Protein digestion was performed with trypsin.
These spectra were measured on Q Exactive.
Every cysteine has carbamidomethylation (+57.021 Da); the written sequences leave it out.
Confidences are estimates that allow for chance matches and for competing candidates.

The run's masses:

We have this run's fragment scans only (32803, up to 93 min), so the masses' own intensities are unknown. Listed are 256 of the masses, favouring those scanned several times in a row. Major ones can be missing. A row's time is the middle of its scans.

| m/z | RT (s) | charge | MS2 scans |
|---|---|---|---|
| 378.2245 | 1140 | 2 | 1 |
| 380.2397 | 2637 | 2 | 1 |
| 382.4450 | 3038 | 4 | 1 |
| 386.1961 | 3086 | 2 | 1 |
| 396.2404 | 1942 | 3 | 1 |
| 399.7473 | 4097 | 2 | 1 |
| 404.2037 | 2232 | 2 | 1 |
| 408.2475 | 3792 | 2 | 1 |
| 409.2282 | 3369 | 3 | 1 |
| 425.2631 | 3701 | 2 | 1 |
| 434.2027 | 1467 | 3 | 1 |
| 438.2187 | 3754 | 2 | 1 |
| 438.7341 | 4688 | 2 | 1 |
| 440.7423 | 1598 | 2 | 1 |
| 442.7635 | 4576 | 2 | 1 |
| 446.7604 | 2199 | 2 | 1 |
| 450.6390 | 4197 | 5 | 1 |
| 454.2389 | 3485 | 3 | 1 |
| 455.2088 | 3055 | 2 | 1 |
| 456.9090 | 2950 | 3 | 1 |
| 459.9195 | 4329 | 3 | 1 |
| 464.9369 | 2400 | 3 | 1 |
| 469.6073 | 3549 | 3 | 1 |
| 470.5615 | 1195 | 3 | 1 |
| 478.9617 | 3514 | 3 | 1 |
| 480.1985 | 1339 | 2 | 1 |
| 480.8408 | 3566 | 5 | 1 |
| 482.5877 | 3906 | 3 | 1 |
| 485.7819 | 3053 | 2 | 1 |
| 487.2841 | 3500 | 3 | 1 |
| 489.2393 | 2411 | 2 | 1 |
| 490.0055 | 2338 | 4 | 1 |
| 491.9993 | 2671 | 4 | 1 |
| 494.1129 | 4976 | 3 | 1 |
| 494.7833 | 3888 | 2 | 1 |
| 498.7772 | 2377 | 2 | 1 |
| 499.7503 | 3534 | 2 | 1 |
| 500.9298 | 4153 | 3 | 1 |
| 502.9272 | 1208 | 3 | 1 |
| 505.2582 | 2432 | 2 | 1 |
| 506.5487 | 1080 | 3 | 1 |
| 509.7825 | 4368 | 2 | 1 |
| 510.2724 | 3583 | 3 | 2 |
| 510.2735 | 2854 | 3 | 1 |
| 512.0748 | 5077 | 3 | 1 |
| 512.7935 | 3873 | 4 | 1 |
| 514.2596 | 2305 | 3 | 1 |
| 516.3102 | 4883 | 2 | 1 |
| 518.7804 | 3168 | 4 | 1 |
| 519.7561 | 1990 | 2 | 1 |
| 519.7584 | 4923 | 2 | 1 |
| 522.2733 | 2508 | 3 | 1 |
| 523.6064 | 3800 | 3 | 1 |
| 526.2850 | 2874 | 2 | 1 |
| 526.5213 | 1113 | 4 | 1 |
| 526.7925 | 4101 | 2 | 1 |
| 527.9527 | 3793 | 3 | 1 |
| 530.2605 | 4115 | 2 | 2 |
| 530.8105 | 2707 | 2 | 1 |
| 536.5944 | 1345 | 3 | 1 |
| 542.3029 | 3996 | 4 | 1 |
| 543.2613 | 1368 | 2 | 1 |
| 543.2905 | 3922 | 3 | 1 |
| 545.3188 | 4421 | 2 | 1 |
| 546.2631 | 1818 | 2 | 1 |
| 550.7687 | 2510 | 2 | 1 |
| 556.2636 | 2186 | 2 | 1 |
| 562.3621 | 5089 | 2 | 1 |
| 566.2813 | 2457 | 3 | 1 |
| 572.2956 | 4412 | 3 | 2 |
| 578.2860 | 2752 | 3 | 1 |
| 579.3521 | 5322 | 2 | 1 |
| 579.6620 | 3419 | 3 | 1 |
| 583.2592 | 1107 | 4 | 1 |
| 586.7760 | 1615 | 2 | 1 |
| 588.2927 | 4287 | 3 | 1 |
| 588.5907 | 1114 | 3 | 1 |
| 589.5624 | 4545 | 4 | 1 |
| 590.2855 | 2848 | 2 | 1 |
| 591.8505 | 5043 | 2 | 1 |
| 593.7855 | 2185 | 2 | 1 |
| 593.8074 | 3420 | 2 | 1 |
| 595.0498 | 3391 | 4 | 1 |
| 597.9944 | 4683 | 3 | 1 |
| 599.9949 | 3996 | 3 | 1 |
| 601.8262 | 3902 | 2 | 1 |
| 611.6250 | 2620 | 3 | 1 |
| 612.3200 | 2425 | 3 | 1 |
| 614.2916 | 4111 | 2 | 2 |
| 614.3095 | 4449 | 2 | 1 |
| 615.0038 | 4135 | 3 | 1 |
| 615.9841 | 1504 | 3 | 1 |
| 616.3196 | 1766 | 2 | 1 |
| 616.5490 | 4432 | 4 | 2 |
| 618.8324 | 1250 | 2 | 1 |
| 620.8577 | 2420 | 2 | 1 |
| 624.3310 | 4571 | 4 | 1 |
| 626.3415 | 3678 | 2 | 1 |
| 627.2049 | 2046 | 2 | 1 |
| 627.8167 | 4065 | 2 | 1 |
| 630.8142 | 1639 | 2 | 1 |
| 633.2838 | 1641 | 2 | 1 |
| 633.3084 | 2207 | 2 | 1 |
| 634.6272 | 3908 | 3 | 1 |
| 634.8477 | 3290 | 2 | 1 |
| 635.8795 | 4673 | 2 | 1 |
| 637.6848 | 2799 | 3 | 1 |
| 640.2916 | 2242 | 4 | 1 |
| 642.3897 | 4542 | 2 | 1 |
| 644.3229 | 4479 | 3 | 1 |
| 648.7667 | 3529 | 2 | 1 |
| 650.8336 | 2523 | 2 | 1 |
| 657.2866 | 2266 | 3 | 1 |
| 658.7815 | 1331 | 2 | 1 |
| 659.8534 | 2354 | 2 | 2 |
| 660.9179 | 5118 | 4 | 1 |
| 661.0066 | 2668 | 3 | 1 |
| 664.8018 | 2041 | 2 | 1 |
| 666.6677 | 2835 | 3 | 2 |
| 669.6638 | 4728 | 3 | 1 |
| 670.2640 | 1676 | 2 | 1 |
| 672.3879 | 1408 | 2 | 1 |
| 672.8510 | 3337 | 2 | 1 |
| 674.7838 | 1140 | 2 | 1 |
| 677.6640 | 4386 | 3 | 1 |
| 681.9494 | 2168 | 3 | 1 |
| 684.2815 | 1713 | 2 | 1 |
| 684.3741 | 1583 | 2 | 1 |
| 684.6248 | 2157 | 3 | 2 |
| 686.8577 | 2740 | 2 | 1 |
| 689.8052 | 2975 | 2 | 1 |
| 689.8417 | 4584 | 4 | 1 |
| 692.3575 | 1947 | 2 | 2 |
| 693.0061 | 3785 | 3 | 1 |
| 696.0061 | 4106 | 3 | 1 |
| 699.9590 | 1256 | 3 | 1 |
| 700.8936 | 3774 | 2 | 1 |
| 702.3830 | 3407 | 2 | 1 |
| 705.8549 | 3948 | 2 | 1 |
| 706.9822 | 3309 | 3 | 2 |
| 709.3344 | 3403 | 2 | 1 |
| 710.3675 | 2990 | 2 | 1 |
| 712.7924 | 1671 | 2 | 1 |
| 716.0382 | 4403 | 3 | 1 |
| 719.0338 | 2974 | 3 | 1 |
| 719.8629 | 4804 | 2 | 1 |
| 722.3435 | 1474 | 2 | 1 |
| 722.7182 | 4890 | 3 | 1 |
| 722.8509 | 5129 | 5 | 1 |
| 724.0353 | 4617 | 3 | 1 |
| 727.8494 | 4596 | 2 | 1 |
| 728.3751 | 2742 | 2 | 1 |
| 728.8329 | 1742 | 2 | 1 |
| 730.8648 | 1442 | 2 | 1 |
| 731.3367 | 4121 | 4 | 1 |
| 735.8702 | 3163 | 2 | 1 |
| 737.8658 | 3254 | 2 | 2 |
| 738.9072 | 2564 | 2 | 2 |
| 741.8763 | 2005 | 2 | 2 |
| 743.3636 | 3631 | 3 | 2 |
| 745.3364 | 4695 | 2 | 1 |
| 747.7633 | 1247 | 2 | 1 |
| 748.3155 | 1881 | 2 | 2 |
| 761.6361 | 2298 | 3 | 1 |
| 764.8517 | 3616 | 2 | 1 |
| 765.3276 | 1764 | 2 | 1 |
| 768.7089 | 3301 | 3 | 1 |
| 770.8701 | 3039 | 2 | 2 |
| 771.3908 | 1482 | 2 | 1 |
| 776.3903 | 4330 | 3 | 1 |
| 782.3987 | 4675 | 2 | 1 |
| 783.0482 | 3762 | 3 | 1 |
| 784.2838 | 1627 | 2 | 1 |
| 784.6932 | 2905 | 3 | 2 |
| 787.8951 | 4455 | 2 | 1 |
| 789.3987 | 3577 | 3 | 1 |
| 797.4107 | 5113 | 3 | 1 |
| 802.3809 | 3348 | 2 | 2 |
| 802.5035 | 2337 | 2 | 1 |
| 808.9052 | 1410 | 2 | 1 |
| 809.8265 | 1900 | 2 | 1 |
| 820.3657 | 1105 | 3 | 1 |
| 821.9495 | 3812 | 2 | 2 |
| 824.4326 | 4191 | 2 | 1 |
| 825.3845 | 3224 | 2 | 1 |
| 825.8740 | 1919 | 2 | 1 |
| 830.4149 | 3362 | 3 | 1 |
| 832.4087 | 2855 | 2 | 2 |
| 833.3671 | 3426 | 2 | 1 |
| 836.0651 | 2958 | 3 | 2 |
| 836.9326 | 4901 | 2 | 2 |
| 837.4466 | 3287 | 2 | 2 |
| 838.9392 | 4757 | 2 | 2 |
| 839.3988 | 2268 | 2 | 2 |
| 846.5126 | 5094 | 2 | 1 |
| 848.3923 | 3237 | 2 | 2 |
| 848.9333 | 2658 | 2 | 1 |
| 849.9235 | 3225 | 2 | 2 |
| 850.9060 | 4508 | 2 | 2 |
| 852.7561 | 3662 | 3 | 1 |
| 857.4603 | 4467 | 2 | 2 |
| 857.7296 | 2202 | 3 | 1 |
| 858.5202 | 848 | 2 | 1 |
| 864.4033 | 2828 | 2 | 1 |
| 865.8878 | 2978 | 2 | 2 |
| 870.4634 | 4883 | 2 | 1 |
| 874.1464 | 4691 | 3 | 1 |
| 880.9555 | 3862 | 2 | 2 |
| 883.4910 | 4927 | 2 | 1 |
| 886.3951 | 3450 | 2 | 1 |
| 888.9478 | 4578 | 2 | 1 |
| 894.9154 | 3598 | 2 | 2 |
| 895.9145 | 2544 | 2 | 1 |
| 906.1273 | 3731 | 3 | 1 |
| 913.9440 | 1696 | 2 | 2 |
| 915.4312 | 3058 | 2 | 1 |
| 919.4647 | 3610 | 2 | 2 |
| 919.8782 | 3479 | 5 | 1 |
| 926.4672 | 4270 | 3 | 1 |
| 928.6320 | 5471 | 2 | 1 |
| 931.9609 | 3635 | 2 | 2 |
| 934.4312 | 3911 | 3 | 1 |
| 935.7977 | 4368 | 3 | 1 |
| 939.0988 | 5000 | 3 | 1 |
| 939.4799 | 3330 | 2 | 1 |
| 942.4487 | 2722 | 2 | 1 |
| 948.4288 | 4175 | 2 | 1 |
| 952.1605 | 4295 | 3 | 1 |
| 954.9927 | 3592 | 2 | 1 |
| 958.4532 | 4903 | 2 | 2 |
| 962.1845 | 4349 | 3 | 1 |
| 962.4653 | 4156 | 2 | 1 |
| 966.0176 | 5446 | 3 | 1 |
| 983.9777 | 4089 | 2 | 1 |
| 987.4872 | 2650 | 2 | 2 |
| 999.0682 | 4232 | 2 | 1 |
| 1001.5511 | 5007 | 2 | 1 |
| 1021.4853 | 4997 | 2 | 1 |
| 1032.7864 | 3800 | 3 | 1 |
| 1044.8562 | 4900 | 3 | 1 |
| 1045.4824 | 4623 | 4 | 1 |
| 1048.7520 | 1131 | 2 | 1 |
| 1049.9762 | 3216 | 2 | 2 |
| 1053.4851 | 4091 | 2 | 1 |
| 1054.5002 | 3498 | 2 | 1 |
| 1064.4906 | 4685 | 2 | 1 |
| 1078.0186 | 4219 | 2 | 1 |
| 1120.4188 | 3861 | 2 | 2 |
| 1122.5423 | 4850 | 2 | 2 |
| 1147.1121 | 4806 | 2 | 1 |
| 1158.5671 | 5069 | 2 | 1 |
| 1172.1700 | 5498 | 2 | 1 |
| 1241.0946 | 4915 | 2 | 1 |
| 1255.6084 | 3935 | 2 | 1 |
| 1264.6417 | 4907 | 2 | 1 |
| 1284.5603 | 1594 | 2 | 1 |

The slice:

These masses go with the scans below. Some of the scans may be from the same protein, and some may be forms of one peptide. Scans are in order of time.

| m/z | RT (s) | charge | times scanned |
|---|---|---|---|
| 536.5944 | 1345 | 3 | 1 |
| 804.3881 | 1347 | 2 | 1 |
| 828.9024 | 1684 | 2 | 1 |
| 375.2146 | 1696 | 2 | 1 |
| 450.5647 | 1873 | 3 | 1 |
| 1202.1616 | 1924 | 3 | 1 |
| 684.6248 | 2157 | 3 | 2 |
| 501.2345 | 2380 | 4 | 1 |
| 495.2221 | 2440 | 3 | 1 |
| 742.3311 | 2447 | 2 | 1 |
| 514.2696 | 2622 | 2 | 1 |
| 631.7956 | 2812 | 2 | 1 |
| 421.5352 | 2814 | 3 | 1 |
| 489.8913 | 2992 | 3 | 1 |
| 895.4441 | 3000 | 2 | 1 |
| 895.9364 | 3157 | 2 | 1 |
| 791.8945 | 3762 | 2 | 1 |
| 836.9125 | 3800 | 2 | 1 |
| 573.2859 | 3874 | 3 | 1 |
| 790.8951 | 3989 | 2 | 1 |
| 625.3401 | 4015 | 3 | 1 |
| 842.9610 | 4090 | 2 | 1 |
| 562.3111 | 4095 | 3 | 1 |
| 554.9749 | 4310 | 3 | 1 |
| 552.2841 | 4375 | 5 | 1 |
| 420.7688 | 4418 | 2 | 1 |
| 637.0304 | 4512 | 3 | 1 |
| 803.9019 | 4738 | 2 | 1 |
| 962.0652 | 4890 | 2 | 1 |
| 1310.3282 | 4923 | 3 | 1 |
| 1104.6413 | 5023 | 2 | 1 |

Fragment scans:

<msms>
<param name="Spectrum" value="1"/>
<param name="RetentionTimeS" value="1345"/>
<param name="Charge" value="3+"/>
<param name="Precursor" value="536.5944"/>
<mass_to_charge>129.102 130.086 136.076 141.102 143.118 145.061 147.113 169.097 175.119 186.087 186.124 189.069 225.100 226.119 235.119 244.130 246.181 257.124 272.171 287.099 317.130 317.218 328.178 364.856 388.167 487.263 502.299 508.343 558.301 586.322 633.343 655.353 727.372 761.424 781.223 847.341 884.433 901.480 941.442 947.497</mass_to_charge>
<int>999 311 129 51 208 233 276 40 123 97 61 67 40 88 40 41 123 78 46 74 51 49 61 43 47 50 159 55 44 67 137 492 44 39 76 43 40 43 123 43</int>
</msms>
Matched peaks: y1-H2O (129.102), y1-NH3 (130.086), y1 (147.113), b2 (145.061), y5 (502.299), y6 (633.343), y2 (246.181), int GQA (257.124), int MGQ (317.130), y3 (317.218), int MGQA (388.167), b9 (847.341), y9 (947.497)
Interpretation: SGSGDKEADKMGQAVK
ID confidence: 0.99
Likely co-fragmented peptide: MGGGDPATNPR (2+, m/z 536.75): y1 (175.119), b2 (189.069), y2 (272.171), y4 (487.263), y5 (558.301), y6 (655.353), y10 (941.442)

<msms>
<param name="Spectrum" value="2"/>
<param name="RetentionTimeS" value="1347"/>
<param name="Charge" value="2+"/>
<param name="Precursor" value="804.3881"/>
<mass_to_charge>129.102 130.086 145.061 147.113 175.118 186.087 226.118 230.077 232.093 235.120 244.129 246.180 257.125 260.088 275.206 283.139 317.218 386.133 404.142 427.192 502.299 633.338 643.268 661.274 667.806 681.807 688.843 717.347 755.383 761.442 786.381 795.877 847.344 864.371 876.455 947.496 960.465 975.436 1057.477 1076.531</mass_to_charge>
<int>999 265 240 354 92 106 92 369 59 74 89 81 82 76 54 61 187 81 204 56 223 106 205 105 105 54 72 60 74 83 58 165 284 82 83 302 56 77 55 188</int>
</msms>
The same neutral mass as scan 1, in a different charge state and at about the same time. Recurring here: scan 1's b2, b9, y1, y2, y3, y5, y6 and y9.
Matched peaks: y1-H2O (129.102), y1 (147.113), y9 (947.496), b9 (847.344), y1-NH3 (130.086), b2 (145.061), y5 (502.299), b7-H2O (643.268), b5 (404.142), y10 (1076.531), y3 (317.218), parent-NH3++ (795.877), y6 (633.338), int GQ (186.087), b7 (661.274), int DK (244.129), y8 (876.455), y7 (761.442), int GQA (257.125), b5-H2O (386.133), y2 (246.180), b10 (975.436), int SGD (260.088), y13++ (688.843), b3 (232.093), b14++ (681.807)
Interpretation: SGSGDKEADKMGQAVK
ID confidence: 0.99

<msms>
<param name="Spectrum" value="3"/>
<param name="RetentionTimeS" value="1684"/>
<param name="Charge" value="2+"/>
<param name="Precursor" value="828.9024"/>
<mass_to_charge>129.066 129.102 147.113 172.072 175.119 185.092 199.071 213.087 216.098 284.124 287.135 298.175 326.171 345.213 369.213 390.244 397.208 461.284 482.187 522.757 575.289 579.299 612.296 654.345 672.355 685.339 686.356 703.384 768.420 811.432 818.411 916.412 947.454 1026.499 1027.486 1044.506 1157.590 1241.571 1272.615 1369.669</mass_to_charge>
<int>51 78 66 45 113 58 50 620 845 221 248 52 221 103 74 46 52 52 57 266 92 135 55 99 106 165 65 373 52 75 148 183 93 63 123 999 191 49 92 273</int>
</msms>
Matched peaks: y9 (1044.506), b2 (216.098), int PD (213.087), y6 (703.384), y12 (1369.669), y9++ (522.757), b3 (287.135), int APD (284.124), int PDL (326.171), y10 (1157.590), y12++ (685.339), y7 (818.411), y10++ (579.299), y9-NH3 (1027.486), y8 (947.454), y11 (1272.615), y1-H2O (129.102), y1 (147.113), y6-NH3 (686.356), y9-H2O (1026.499), int PD-CO (185.092), b5-NH3 (482.187), b6 (612.296), y4 (461.284), int APDL (397.208), b2-NH3 (199.071), y3 (390.244)
Interpretation: TNAPDLPEDNQASRK picked at isotope +1
ID confidence: 0.99

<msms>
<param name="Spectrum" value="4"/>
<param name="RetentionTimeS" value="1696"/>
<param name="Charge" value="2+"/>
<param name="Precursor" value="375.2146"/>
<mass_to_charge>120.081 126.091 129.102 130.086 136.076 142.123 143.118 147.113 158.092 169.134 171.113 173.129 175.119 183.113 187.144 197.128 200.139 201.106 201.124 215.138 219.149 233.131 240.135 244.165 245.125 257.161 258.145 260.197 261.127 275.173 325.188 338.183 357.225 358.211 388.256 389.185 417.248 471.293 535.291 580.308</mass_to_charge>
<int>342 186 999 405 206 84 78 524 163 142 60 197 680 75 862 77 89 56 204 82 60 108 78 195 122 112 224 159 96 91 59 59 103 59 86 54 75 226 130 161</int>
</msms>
Matched peaks: y1-H2O (129.102), a2 (187.144), y1 (147.113), y1-NH3 (130.086), y5-CH4SO (471.293), y2 (260.197), y5 (535.291), y4 (388.256), b2 (215.138), b2-H2O (197.128), int LM[Oxidation]GA (389.185)
Interpretation: TLM[Oxidation]GALK
ID confidence: 0.98

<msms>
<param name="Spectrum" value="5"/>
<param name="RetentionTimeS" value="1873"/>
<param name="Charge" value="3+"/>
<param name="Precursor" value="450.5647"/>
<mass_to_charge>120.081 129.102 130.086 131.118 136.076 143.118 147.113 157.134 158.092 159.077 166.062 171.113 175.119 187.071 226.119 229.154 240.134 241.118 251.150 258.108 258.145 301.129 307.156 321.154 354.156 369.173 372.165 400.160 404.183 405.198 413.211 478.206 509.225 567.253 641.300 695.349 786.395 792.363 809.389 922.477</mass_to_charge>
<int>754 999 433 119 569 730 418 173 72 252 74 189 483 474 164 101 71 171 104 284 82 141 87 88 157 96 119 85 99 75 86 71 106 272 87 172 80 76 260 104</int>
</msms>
Matched peaks: a2 (143.118), imm Y (136.076), y1 (175.119), int DAA (258.108), y4 (567.253), y6 (809.389), b2 (171.113), y5 (695.349), y7 (922.477), a3 (258.145), y6-NH3 (792.363), y6++ (405.198), y1-NH3 (158.092)
Interpretation: AVDAALNKYNDR
ID confidence: 0.99

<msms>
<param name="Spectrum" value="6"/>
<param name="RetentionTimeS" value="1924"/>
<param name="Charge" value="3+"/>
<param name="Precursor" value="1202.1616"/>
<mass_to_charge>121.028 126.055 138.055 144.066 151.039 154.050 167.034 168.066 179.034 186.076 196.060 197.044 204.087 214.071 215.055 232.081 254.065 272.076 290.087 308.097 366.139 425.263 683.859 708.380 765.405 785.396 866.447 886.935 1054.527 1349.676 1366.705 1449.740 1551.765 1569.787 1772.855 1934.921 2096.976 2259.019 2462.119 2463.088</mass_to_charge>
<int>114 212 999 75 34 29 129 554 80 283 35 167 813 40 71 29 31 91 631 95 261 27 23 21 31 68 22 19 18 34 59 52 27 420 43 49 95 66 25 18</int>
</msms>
Matched peaks: oxonium HexNAc fragment (138.055), oxonium HexNAc (204.087), oxonium NeuGc-H2O (290.087), oxonium HexNAc-2H2O (168.066), Y1 (1569.787), oxonium HexNAc-H2O (186.076), oxonium HexHexNAc (366.139), Y4 (2096.976), oxonium NeuGc (308.097), oxonium HexNAc fragment (144.066), Y1++ (785.396), Y5 (2259.019), Y0 (1366.705), Y3 (1934.921), Y2 (1772.855), y7 (765.405), y3 (425.263), Y0++ (683.859), y8 (866.447), y6 (708.380), Y2++ (886.935), y10 (1054.527)
Interpretation: VVN[Glycan:HexNAc4Hex5NeuGc2]STTGPGEHLR picked at isotope +1
ID confidence: 0.90

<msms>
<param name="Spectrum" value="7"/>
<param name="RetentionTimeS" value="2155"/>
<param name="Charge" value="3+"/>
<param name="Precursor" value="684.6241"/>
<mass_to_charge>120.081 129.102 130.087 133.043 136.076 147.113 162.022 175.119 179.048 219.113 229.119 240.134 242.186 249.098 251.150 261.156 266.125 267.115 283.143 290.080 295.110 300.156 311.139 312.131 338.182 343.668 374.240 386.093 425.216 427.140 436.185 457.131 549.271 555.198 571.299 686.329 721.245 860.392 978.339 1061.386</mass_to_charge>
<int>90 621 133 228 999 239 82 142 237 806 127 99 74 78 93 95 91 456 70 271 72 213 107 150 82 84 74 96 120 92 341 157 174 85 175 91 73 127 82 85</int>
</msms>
Matched peaks: imm Y (136.076), a2 (267.115), y3 (436.185), y2-H2O (290.080), y1 (179.048), imm C(cam) (133.043), y4 (549.271), int SSH (312.131), y7 (860.392), int ISSH (425.216), int HL (251.150), int CEH (427.140), y5 (686.329), int HQ (266.125), b8-H2O (1061.386), int CEHQ (555.198), y5++ (343.668), b7 (978.339), int SHL (338.182), int LK (242.186), b5 (721.245), b2 (295.110)
Interpretation: YMCEHQETISSHLKEC
ID confidence: 0.99

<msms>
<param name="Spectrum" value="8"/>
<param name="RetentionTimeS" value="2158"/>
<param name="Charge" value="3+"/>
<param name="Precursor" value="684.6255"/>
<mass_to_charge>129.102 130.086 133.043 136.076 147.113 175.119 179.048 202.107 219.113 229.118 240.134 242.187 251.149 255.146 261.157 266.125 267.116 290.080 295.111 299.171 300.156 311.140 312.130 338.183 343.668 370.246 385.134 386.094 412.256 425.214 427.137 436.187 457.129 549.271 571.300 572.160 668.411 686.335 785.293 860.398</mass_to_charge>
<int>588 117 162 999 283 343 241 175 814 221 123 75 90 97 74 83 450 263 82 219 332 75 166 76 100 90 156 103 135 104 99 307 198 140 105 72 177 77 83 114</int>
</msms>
The same precursor as scan 7 and at about the same time. The peaks in common include that scan's b2, y1, y3, y4, y5, y5++ and y7.
Matched peaks: imm Y (136.076), a2 (267.116), y3 (436.187), y2-H2O (290.080), y1 (179.048), int SSH (312.130), imm C(cam) (133.043), y4 (549.271), y7 (860.398), int ISSH (425.214), y5++ (343.668), int CEH (427.137), b2 (295.111), y5 (686.335), int SHL (338.183)
Interpretation: YMCEHQETISSHLKEC
ID confidence: 0.90

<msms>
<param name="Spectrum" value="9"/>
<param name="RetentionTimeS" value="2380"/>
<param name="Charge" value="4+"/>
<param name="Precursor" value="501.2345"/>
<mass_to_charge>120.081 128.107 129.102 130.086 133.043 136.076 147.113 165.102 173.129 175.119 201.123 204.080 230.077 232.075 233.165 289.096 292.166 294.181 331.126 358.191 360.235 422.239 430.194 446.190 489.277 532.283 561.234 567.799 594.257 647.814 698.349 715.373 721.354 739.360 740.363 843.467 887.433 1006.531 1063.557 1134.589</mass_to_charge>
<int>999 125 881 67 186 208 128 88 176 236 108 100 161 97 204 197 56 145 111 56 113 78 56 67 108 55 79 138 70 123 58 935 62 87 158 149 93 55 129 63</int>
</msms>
Matched peaks: imm F (120.081), y6 (715.373), y1 (175.119), imm Y (136.076), int CAG (289.096), imm C(cam) (133.043), a2 (173.129), int DN (230.077), y7 (843.467), y10++ (567.799), y9 (1063.557), y11++ (647.814), y3 (360.235), int TDN (331.126), b2 (201.123), y4 (489.277), int CA-CO (204.080), int CA (232.075), b5 (561.234), y7++ (422.239), y10 (1134.589), y12++ (721.354), y6-NH3 (698.349), int YK (292.166), y6++ (358.191), b4 (430.194), y8 (1006.531), y9++ (532.283)
Interpretation: VTDNMFCAGYKPEEGKR
ID confidence: 0.99

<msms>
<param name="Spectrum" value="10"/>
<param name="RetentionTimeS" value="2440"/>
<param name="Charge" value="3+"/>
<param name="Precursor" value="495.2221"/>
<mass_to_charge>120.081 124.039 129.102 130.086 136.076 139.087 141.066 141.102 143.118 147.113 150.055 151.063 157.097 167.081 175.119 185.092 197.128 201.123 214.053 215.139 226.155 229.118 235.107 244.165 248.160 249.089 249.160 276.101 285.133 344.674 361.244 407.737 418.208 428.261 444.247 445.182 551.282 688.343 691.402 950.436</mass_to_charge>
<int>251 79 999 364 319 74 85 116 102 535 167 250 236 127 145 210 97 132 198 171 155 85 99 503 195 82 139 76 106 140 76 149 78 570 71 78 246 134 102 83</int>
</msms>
Matched peaks: y1-H2O (129.102), y1 (147.113), y2 (244.165), y1-NH3 (130.086), imm Y (136.076), imm F (120.081), y5 (551.282), b2-CH4SO (185.092), y2-H2O (226.155), y6++ (344.674), y6 (688.343), y8 (950.436), b2 (249.089), int HGSY (445.182), y7++ (418.208)
Interpretation: TM[Oxidation]GDIDFHGSYPK
ID confidence: 0.99

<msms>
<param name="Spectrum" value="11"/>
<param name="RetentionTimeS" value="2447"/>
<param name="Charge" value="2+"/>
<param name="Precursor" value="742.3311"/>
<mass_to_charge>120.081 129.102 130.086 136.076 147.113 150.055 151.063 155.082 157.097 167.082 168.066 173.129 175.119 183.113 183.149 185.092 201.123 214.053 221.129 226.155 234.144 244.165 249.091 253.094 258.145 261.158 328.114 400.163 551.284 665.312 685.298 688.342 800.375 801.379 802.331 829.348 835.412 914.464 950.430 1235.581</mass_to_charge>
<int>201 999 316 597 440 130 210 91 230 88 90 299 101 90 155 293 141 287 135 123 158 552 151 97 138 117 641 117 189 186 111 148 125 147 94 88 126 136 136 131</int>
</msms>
The same neutral mass as scan 10, in a different charge state and at about the same time. The peaks in common include scan 10's b2, y1, y2, y5, y6 and y8.
Matched peaks: y1-H2O (129.102), imm Y (136.076), y2 (244.165), y1 (147.113), y1-NH3 (130.086), b2-CH4SO (185.092), imm F (120.081), y5 (551.284), b2 (249.091), y6 (688.342), y8 (950.430), y11 (1235.581), y7 (835.412), y2-H2O (226.155), int DFH (400.163)
Interpretation: TM[Oxidation]GDIDFHGSYPK
ID confidence: 0.99

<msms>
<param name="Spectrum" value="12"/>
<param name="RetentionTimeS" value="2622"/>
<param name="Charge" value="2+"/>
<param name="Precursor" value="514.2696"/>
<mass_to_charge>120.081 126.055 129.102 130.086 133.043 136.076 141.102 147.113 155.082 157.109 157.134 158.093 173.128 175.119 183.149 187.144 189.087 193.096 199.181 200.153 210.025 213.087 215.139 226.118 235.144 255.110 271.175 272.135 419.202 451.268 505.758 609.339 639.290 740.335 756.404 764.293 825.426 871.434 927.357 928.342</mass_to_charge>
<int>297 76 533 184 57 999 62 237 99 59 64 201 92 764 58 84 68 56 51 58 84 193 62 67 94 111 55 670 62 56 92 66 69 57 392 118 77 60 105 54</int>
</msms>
Matched peaks: imm Y (136.076), y1 (175.119), b2 (272.135), y6 (756.404), imm F (120.081), y1-NH3 (158.093), b2-NH3 (255.110), parent-NH3++ (505.758), int TL-CO (187.144), b5 (639.290), y5 (609.339), int TL (215.139), b3 (419.202), y7 (871.434), y1-H2O (157.109), b6 (740.335), y2-NH3 (271.175)
Interpretation: RN[Deamidated]FGYTLR
ID confidence: 0.99

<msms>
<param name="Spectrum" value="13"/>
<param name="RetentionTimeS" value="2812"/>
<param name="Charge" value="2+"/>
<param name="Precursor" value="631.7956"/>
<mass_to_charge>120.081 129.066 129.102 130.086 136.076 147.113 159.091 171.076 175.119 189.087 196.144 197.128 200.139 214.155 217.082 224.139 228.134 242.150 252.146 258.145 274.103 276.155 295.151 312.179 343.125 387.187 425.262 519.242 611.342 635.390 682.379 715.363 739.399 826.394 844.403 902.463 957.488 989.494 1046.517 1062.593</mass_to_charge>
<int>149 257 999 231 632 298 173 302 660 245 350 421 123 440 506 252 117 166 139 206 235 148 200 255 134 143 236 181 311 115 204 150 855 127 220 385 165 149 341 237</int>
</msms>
Matched peaks: y6 (739.399), y1 (175.119), imm Y (136.076), b2 (217.082), y7 (902.463), y9 (1046.517), y4 (611.342), int GA (129.066), y2 (312.179), a2 (189.087), y3 (425.262), b3 (274.103), y5 (682.379), y2-NH3 (295.151), imm W (159.091), y8 (989.494), b4-H2O (343.125)
Interpretation: TDGSYGAWLHR
ID confidence: 0.90

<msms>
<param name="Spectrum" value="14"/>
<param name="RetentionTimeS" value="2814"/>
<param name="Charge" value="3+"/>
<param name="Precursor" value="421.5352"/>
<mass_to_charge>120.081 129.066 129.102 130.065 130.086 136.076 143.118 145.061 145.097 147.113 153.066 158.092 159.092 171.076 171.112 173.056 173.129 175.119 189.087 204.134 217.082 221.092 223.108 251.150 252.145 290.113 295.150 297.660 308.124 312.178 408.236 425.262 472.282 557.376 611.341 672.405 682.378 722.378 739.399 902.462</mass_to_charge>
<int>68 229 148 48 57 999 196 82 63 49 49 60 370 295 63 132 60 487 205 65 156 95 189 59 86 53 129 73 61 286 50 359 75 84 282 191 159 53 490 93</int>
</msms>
Same neutral mass as scan 13, at another charge and at about the same time. The peaks in common include scan 13's b2, y1, y2, y3, y4, y5, y6 and y7.
Matched peaks: imm Y (136.076), y6 (739.399), y1 (175.119), imm W (159.092), y3 (425.262), y2 (312.178), y4 (611.341), int GA (129.066), a2 (189.087), y5 (682.378), b2 (217.082), int DG (173.056), y2-NH3 (295.150), int YG (221.092), y7 (902.462), int GS (145.061), y4-NH3++ (297.660), int GSY (308.124), y1-NH3 (158.092), int LH (251.150), int GSY-H2O (290.113), y6-NH3 (722.378), y3-NH3 (408.236)
Interpretation: TDGSYGAWLHR
ID confidence: 0.99

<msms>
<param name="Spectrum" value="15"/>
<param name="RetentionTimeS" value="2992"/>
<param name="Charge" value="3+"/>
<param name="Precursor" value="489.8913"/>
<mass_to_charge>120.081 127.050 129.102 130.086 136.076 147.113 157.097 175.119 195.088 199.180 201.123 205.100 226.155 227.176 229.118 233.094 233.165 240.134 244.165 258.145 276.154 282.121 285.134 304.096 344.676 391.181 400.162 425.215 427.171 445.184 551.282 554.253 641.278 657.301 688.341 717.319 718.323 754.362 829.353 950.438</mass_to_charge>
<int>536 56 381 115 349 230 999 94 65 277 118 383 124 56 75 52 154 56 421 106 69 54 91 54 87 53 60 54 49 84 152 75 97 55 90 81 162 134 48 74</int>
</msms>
Relative to scan 10, the neutral mass is about 15.99 Da lighter. Shared peaks include scan 10's y1, y2, y5, y6, y6++ and y8. Moved by the same mass: scan 10's b2 to 233.094.
Matched peaks: imm F (120.081), y2 (244.165), a2 (205.100), y1-H2O (129.102), imm Y (136.076), y1 (147.113), y5 (551.282), y2-H2O (226.155), y1-NH3 (130.086), y6 (688.341), y6++ (344.676), int HGSY (445.184), y8 (950.438), int DFH (400.162), int HGS (282.121), int MGD (304.096), b2 (233.094)
Interpretation: TMGDIDFHGSYPK
ID confidence: 0.99

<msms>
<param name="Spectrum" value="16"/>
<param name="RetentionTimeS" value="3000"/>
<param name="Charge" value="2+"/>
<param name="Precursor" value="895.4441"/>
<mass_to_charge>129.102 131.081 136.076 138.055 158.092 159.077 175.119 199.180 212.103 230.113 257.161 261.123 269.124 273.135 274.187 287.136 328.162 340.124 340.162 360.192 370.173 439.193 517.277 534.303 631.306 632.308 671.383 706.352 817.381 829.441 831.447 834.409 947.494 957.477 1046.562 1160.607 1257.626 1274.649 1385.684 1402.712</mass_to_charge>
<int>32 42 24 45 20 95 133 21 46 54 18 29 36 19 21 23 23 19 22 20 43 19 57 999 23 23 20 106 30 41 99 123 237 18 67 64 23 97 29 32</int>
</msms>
Matched peaks: y4 (534.303), y8 (947.494), y1 (175.119), y7 (834.409), y6 (706.352), y11 (1274.649), b2 (159.077), y9 (1046.562), y10 (1160.607), y4-NH3 (517.277), b3 (230.113), b3-H2O (212.103), b5-H2O (370.173), a2 (131.081), b4-H2O (269.124), y12 (1402.712), y7-NH3 (817.381), int PY (261.123), y12-NH3 (1385.684), imm Y (136.076), int NNV (328.162), y5-NH3 (632.308), y11-NH3 (1257.626), b4 (287.136), y2 (274.187), int PYV (360.192), y1-NH3 (158.092), y2-NH3 (257.161)
Interpretation: SAAGTQNNVLQGDPYVR
ID confidence: 0.99

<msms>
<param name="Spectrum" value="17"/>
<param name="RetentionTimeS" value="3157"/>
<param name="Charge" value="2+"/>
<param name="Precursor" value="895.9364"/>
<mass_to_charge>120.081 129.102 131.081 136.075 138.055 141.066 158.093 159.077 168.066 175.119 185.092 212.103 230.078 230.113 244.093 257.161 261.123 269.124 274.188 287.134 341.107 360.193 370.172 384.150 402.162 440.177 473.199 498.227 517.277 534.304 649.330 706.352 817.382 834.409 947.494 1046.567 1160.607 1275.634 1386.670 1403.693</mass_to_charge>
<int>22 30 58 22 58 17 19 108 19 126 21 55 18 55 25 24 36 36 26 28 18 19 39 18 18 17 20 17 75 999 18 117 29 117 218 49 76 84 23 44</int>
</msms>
Relative to scan 16, the neutral mass is about 0.98 Da heavier. The peaks in common include that scan's y1, y2, y4, y6, y7, y8, y9 and y10. Shifted by that mass: that scan's y11 to 1275.634, y12 to 1403.693.
Matched peaks: y4 (534.304), y8 (947.494), y1 (175.119), y7 (834.409), y6 (706.352), b2 (159.077), y11 (1275.634), y10 (1160.607), y4-NH3 (517.277), a2 (131.081), b3 (230.113), b3-H2O (212.103), y9 (1046.567), y12 (1403.693), b5-H2O (370.172), b4-H2O (269.124), int PY (261.123), y7-NH3 (817.382), b4 (287.134), y2 (274.188), int QN[Deamidated] (244.093), y2-NH3 (257.161), y12-NH3 (1386.670), imm Y (136.075), y1-NH3 (158.093), int PYV (360.193), y5 (649.330), int GTQN[Deamidated] (402.162), int N[Deamidated]N (230.078), b2-H2O (141.066), b6-H2O (498.227)
Interpretation: SAAGTQN[Deamidated]NVLQGDPYVR
ID confidence: 0.98

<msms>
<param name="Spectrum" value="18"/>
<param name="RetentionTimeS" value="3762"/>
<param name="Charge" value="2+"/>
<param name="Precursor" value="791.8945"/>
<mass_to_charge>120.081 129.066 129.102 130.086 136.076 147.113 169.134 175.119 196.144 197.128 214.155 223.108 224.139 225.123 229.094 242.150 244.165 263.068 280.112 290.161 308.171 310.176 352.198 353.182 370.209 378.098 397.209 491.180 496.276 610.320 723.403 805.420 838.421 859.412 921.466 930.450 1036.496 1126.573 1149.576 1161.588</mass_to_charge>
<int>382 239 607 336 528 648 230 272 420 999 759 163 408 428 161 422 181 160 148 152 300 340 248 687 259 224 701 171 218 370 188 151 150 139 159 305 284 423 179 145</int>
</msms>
Matched peaks: a2 (214.155), y3 (397.209), b3-NH3 (353.182), y1 (147.113), y1-H2O (129.102), imm Y (136.076), b2-NH3 (225.123), b2 (242.150), b2-H2O (224.139), y5 (610.320), y2 (310.176), y1-NH3 (130.086), y9-CH4SO (1036.496), b3 (370.209), b3-H2O (352.198), int DM[Oxidation]D (378.098), y4 (496.276), y6 (723.403), y10-CH4SO (1149.576), int LDM[Oxidation]D (491.180), int DM[Oxidation] (263.068), y8-CH4SO (921.466)
Interpretation: QLQLDM[Oxidation]DINVSYK
ID confidence: 0.99

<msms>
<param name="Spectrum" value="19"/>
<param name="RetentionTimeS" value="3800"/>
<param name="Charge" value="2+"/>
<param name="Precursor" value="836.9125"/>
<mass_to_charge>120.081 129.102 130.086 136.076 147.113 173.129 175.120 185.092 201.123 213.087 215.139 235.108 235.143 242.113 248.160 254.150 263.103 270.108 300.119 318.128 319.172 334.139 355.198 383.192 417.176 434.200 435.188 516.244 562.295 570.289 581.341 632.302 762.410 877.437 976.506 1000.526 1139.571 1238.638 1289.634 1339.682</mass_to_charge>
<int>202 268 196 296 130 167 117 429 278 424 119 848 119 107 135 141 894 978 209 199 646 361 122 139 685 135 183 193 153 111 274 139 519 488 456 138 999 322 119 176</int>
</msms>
Matched peaks: y10 (1139.571), b2 (263.103), a2 (235.108), b4-H2O (417.176), y3 (319.172), y7 (762.410), y8 (877.437), y9 (976.506), b3 (334.139), y11 (1238.638), imm Y (136.076), int TV (201.123), imm F (120.081), b5-H2O (516.244), b4 (435.188), y12 (1339.682), int TV-CO (173.129), y5 (562.295), y4 (434.200), y1 (175.120), y10++ (570.289)
Interpretation: DFATVYVDTVKDSGR
ID confidence: 0.99

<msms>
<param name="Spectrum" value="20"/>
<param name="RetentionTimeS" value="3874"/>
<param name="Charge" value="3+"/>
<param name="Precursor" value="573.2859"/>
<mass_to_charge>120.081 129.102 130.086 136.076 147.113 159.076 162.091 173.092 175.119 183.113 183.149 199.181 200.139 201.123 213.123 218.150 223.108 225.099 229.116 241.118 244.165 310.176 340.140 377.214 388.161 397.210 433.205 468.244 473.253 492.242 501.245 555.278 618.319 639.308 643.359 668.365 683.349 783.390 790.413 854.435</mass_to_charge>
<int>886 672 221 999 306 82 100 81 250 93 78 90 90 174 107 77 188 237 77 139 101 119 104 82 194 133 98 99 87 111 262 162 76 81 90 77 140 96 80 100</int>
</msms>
Matched peaks: imm Y (136.076), y1-H2O (129.102), y1 (147.113), b4 (501.245), b2 (225.099), y1-NH3 (130.086), b3 (388.161), int IS (201.123), y5 (555.278), b6-H2O (683.349), y3 (397.210), y2 (310.176), y8 (854.435), y4 (468.244), y7 (783.390), int IS-H2O (183.113), a4 (473.253), int SA (159.076), y6 (668.365)
Interpretation: HSYIISYADLSASYK
ID confidence: 0.99

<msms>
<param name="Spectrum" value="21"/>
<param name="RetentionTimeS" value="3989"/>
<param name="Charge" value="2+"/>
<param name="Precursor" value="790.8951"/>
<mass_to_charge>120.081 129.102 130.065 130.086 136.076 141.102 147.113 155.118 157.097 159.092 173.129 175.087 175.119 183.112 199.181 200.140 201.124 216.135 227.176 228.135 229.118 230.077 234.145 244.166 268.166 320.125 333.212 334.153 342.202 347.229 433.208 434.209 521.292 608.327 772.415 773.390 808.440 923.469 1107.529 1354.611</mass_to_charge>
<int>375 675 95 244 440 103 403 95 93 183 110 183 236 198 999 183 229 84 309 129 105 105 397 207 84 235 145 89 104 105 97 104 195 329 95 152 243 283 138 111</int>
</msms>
Matched peaks: a2 (199.181), y1-H2O (129.102), y1 (147.113), y2 (234.145), y6 (608.327), b2 (227.176), y9 (923.469), y1-NH3 (130.086), y8 (808.440), int SL (201.124), int SL-H2O (183.112), y5 (521.292), imm W (159.092), y3 (333.212), y10-H2O (1107.529), y12 (1354.611), int SL-CO (173.129), int LD (229.118), int DN (230.077), b3 (342.202), y2-H2O (216.135)
Interpretation: LLDNW[Oxidation]DSLSSTVSK
ID confidence: 0.75

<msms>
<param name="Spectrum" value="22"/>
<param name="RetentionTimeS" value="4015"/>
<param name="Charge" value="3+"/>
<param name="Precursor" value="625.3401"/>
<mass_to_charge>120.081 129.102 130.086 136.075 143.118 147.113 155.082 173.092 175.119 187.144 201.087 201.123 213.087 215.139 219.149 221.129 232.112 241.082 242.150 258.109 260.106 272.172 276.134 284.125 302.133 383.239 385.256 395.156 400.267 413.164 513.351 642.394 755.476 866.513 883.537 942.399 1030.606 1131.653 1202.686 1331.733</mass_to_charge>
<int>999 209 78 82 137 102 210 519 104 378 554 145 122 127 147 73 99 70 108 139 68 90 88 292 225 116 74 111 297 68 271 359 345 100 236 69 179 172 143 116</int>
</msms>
Matched peaks: imm F (120.081), b2 (201.087), a2 (173.092), int TL-CO (187.144), y5 (642.394), y6 (755.476), y3 (400.267), b3-H2O (284.125), y4 (513.351), y7 (883.537), b3 (302.133), y1-H2O (129.102), y8 (1030.606), y9 (1131.653), y10 (1202.686), int QE (258.109), int TL (215.139), y11 (1331.733), y3-NH3 (383.239), int LQ (242.150), y1 (147.113), y7-NH3 (866.513), int FQ (276.134), y1-NH3 (130.086)
Interpretation: AETLQEATFQLELPRK
ID confidence: 0.99

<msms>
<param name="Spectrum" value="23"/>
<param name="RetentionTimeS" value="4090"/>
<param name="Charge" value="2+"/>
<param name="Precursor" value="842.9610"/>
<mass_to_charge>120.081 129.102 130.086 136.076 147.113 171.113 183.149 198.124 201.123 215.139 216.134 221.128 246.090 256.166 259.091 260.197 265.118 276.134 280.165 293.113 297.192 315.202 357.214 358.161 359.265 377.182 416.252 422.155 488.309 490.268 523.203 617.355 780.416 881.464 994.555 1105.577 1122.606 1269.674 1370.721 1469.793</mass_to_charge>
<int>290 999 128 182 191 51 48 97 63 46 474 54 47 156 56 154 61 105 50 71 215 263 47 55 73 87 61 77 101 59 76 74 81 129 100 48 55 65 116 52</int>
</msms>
Matched peaks: y1-H2O (129.102), b2 (216.134), imm F (120.081), b3 (315.202), b3-H2O (297.192), y1 (147.113), imm Y (136.076), y2 (260.197), y7 (881.464), y1-NH3 (130.086), y11 (1370.721), int FQ (276.134), y4 (488.309), y8 (994.555), b2-H2O (198.124), int TFQ (377.182), y6 (780.416), int YEE (422.155), int TYEE (523.203), y5 (617.355), y3 (359.265), int YE (293.113), y10 (1269.674), int VT (201.123), b4 (416.252), int TY (265.118), int TFQL (490.268), int EE (259.091), y9 (1122.606), int EEV (358.161), y12 (1469.793), y9-NH3 (1105.577), int LT (215.139)
Interpretation: SKVTFQLTYEEVLK
ID confidence: 0.99

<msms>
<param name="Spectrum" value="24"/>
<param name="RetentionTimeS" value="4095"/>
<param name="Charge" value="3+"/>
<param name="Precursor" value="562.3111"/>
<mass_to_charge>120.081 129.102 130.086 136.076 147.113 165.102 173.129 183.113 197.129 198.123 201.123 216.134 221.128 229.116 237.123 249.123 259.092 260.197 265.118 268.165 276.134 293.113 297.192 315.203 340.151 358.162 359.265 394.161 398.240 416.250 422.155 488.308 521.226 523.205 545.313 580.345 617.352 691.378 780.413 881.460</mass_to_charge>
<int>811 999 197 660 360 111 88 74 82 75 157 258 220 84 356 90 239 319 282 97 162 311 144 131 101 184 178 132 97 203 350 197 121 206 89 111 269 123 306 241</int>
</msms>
Same neutral mass as scan 23, at another charge and at about the same time. The peaks in common include that scan's b4, y1, y2, y3, y4, y5, y6 and y7.
Matched peaks: y1-H2O (129.102), imm F (120.081), imm Y (136.076), y1 (147.113), int TY-CO (237.123), int YEE (422.155), y2 (260.197), int YE (293.113), y6 (780.413), int TY (265.118), y5 (617.352), b2 (216.134), y7 (881.460), int EE (259.092), int TF-CO (221.128), int TYEE (523.205), b4 (416.250), y4 (488.308), y1-NH3 (130.086), int EEV (358.162), y3 (359.265), int FQ (276.134), int VT (201.123), b3-H2O (297.192), int TYE (394.161), b3 (315.203), b6 (691.378), int YEEV (521.226), int EEV-H2O (340.151), b4-H2O (398.240), int TF (249.123), b5-H2O (545.313), int VT-CO (173.129), int EV (229.116), b2-H2O (198.123), int VT-H2O (183.113)
Interpretation: SKVTFQLTYEEVLK
ID confidence: 0.99

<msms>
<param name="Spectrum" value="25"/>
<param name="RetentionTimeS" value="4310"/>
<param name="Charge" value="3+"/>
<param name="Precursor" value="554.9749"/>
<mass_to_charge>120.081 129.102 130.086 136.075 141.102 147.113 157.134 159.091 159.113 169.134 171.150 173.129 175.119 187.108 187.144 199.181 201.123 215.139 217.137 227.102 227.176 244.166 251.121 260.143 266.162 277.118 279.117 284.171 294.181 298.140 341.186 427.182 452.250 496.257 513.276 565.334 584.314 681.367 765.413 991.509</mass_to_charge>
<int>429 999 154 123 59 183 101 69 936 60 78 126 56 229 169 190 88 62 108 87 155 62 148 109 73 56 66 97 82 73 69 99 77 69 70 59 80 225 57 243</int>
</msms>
Matched peaks: y1-H2O (129.102), a2 (159.113), imm F (120.081), y9 (991.509), b2 (187.108), int LL-CO (199.181), y1 (147.113), int LL (227.176), y1-NH3 (130.086), int LS-CO (173.129), int MK (260.143), int PEAE (427.182), int LS (201.123), int PE (227.102), y2 (294.181), y4 (452.250), int PEA (298.140), y9++ (496.257), y5 (565.334), y7 (765.413)
Interpretation: SVLLMKPEAELSAFK
ID confidence: 0.99

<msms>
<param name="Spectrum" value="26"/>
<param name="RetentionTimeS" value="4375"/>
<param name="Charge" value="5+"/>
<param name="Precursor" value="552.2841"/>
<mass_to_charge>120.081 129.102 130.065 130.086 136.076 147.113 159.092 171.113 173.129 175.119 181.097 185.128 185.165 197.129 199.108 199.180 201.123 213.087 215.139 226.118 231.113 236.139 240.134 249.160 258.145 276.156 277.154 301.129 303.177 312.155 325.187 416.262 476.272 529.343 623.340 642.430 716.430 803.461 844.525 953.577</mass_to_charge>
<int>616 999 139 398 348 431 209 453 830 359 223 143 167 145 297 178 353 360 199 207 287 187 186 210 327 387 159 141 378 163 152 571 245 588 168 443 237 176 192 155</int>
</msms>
Matched peaks: y1-H2O (129.102), imm F (120.081), a2 (171.113), y1 (147.113), y1-NH3 (130.086), y2 (276.156), imm Y (136.076), y2-H2O (258.145), b2 (199.108), y4 (476.272), b2-H2O (181.097), imm W (159.092), y5 (623.340)
Interpretation: TPTVIAVHYLDHTEQWDKFSLEK
ID confidence: 0.60

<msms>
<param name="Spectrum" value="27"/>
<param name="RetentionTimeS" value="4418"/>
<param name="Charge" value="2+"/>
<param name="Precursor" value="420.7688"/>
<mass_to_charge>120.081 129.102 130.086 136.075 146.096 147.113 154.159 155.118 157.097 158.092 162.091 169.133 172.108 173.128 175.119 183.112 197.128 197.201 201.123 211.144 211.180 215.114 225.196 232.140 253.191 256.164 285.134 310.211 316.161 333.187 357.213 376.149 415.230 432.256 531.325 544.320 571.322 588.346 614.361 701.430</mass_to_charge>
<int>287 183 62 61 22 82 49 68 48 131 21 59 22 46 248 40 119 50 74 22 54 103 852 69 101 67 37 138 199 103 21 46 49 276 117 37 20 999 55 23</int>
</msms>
Matched peaks: y3 (432.256), y1-H2O (129.102), b3 (310.211), y4 (531.325), y1 (147.113), y1-NH3 (130.086), y3-NH3 (415.230), b2 (211.144)
Interpretation: IPVVERK
ID confidence: 0.50
Close rivals: PLVVSGLR (confidence 0.10)

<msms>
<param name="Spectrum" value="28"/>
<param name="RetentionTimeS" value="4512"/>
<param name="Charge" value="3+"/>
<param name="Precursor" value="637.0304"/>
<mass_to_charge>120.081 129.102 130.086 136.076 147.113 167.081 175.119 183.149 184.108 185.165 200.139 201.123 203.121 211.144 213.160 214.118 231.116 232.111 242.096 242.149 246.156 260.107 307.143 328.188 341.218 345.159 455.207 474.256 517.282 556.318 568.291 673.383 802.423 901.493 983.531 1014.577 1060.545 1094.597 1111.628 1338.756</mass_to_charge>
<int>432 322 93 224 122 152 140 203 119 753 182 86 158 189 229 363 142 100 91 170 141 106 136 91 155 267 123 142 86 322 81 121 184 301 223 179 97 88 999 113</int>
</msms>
Matched peaks: y9 (1111.628), a2 (185.165), int VN (214.118), y9++ (556.318), y1-H2O (129.102), y7 (901.493), int MVN (345.159), b2 (213.160), int LP-CO (183.149), int LP (211.144), y6 (802.423), y8 (1014.577), int LQ (242.149), int MV-CO (203.121), b3 (341.218), int MV (231.116), y2 (307.143), y1 (147.113), y5 (673.383), y11 (1338.756), int QM (260.107), int QM-CO (232.111), y1-NH3 (130.086), y9-NH3 (1094.597), y4 (517.282)
Interpretation: VLQMVNLPLVERPICK
ID confidence: 0.99

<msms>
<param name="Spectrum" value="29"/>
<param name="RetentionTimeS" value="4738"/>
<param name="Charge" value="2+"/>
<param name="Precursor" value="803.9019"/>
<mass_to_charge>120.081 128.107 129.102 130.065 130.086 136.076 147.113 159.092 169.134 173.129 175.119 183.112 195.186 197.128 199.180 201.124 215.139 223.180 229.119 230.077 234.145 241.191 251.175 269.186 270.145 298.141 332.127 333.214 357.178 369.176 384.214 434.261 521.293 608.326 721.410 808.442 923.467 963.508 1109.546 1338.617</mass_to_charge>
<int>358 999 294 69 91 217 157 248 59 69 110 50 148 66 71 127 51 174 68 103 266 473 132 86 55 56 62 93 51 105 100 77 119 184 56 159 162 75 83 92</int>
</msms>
Matched peaks: a1 (128.107), a2 (241.191), y1-H2O (129.102), y2 (234.145), imm W (159.092), y6 (608.326), y9 (923.467), y8 (808.442), y1 (147.113), b2-H2O (251.175), int SL (201.124), y5 (521.293), int DN (230.077), b3 (384.214), y3 (333.214), y12 (1338.617), y1-NH3 (130.086), b2 (269.186), y10 (1109.546), y4 (434.261), int SL-CO (173.129), int LD (229.119), y7 (721.410), int SL-H2O (183.112)
Interpretation: [Acetyl]-LLDNWDSLSSTVSK
ID confidence: 0.85

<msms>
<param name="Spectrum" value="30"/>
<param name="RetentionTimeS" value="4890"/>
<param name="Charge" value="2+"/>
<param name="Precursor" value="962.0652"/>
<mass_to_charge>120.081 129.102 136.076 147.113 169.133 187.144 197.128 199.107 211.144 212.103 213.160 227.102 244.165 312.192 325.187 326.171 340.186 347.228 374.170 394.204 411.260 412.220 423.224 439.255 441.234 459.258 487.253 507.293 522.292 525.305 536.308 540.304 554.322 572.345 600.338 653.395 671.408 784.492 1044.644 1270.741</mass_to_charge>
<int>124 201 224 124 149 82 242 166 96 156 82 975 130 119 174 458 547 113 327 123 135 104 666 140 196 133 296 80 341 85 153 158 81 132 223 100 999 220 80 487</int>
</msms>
Matched peaks: y6 (671.408), int PEI (340.186), y11 (1270.741), b3 (326.171), b5-H2O (522.292), int PEF (374.170), int IPEF (487.253), b2 (197.128), int PEFIL (600.338), y7 (784.492), y1-H2O (129.102), int PEIT (441.234), int LPN (325.187), b5 (540.304), a2 (169.133), b4 (439.255), a4 (411.260), y1 (147.113), imm F (120.081), int TIP (312.192), y3 (347.228), int PNLS (412.220), int PNLSL (525.305), int PEITI (554.322), y9 (1044.644)
Interpretation: VPEITIPEFILPNLSLK
ID confidence: 0.99

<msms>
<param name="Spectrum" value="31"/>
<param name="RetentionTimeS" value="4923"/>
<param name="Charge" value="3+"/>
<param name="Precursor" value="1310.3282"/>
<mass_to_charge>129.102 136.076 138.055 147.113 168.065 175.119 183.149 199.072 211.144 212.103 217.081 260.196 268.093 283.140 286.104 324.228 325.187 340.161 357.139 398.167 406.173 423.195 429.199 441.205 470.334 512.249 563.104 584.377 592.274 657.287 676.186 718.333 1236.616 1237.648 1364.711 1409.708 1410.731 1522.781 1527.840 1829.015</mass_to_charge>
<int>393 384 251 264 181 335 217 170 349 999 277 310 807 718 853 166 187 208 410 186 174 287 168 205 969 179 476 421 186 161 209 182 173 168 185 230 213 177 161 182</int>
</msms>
Matched peaks: y4 (470.334), b3-H2O (286.104), int APN (283.140), y5 (584.377), b4-H2O (357.139), y1-H2O (129.102), imm Y (136.076), y2 (260.196), b2 (217.081), y1 (147.113), int PNAG (340.161), int NPI (325.187), y11 (1364.711), y16-CH4SO (1829.015), int PNAGTA (512.249), y10 (1236.616), b2-H2O (199.072), int PII (324.228), b7 (657.287)
Interpretation: DTSAPNAGTAGMVETTAYALLTSLNLKEM[Oxidation]NYVNPIIK picked at isotope +1
ID confidence: 0.55

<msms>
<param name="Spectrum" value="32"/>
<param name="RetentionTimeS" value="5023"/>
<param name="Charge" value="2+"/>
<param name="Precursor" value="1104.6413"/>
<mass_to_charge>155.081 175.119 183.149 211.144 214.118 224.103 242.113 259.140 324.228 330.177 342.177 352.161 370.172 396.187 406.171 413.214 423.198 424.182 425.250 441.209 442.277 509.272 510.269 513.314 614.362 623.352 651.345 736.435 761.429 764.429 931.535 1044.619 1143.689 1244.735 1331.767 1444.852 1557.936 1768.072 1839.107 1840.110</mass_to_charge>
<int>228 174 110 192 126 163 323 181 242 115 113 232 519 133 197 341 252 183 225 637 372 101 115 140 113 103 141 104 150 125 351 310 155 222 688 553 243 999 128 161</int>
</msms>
Matched peaks: y17 (1768.072), y13 (1331.767), b5 (441.209), y14 (1444.852), b4 (370.172), y4 (442.277), y9 (931.535), a5 (413.214), b3 (242.113), y10 (1044.619), b5-H2O (423.198), y15 (1557.936), int PLL (324.228), b4-H2O (352.161), b2 (155.081), y4-NH3 (425.250), y12 (1244.735), int PL (211.144), b5-NH3 (424.182), y1 (175.119), b3-H2O (224.103), y18 13C (1840.110), y11 (1143.689), y7 (761.429), b7 (651.345), y5 (513.314), y18 (1839.107), a3 (214.118), b8 (764.429), y6 (614.362), a4 (342.177), int PL-CO (183.149), a8 (736.435), a7 (623.352)
Interpretation: PGSQAPLLLSTVLGLFTAPGLR
ID confidence: 0.99

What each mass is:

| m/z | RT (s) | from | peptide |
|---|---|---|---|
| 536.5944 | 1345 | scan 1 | SGSGDKEADKMGQAVK |
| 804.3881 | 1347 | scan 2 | SGSGDKEADKMGQAVK |
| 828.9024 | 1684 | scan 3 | TNAPDLPEDNQASRK picked at isotope +1 |
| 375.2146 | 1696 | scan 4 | TLM[Oxidation]GALK |
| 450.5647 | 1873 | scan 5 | AVDAALNKYNDR |
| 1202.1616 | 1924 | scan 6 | VVN[Glycan:HexNAc4Hex5NeuGc2]STTGPGEHLR picked at isotope +1 |
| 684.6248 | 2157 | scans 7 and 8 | YMCEHQETISSHLKEC |
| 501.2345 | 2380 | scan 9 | VTDNMFCAGYKPEEGKR |
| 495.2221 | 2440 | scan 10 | TM[Oxidation]GDIDFHGSYPK |
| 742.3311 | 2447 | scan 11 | TM[Oxidation]GDIDFHGSYPK |
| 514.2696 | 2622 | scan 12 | RN[Deamidated]FGYTLR |
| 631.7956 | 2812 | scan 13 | TDGSYGAWLHR |
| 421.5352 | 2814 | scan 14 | TDGSYGAWLHR |
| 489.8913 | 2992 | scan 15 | TMGDIDFHGSYPK |
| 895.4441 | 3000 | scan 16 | SAAGTQNNVLQGDPYVR |
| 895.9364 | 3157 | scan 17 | SAAGTQN[Deamidated]NVLQGDPYVR |
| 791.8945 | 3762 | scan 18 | QLQLDM[Oxidation]DINVSYK |
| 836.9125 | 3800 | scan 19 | DFATVYVDTVKDSGR |
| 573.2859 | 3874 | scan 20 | HSYIISYADLSASYK |
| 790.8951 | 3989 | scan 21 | LLDNW[Oxidation]DSLSSTVSK (uncertain) |
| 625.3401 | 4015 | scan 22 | AETLQEATFQLELPRK |
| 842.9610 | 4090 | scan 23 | SKVTFQLTYEEVLK |
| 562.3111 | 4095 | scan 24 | SKVTFQLTYEEVLK |
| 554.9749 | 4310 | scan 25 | SVLLMKPEAELSAFK |
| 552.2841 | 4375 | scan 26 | TPTVIAVHYLDHTEQWDKFSLEK (uncertain) |
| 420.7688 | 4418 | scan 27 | IPVVERK (uncertain) |
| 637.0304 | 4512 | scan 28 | VLQMVNLPLVERPICK |
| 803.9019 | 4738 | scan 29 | [Acetyl]-LLDNWDSLSSTVSK |
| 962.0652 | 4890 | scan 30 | VPEITIPEFILPNLSLK |
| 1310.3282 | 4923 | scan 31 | DTSAPNAGTAGMVETTAYALLTSLNLKEM[Oxidation]NYVNPIIK picked at isotope +1 (uncertain) |
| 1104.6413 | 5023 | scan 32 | PGSQAPLLLSTVLGLFTAPGLR |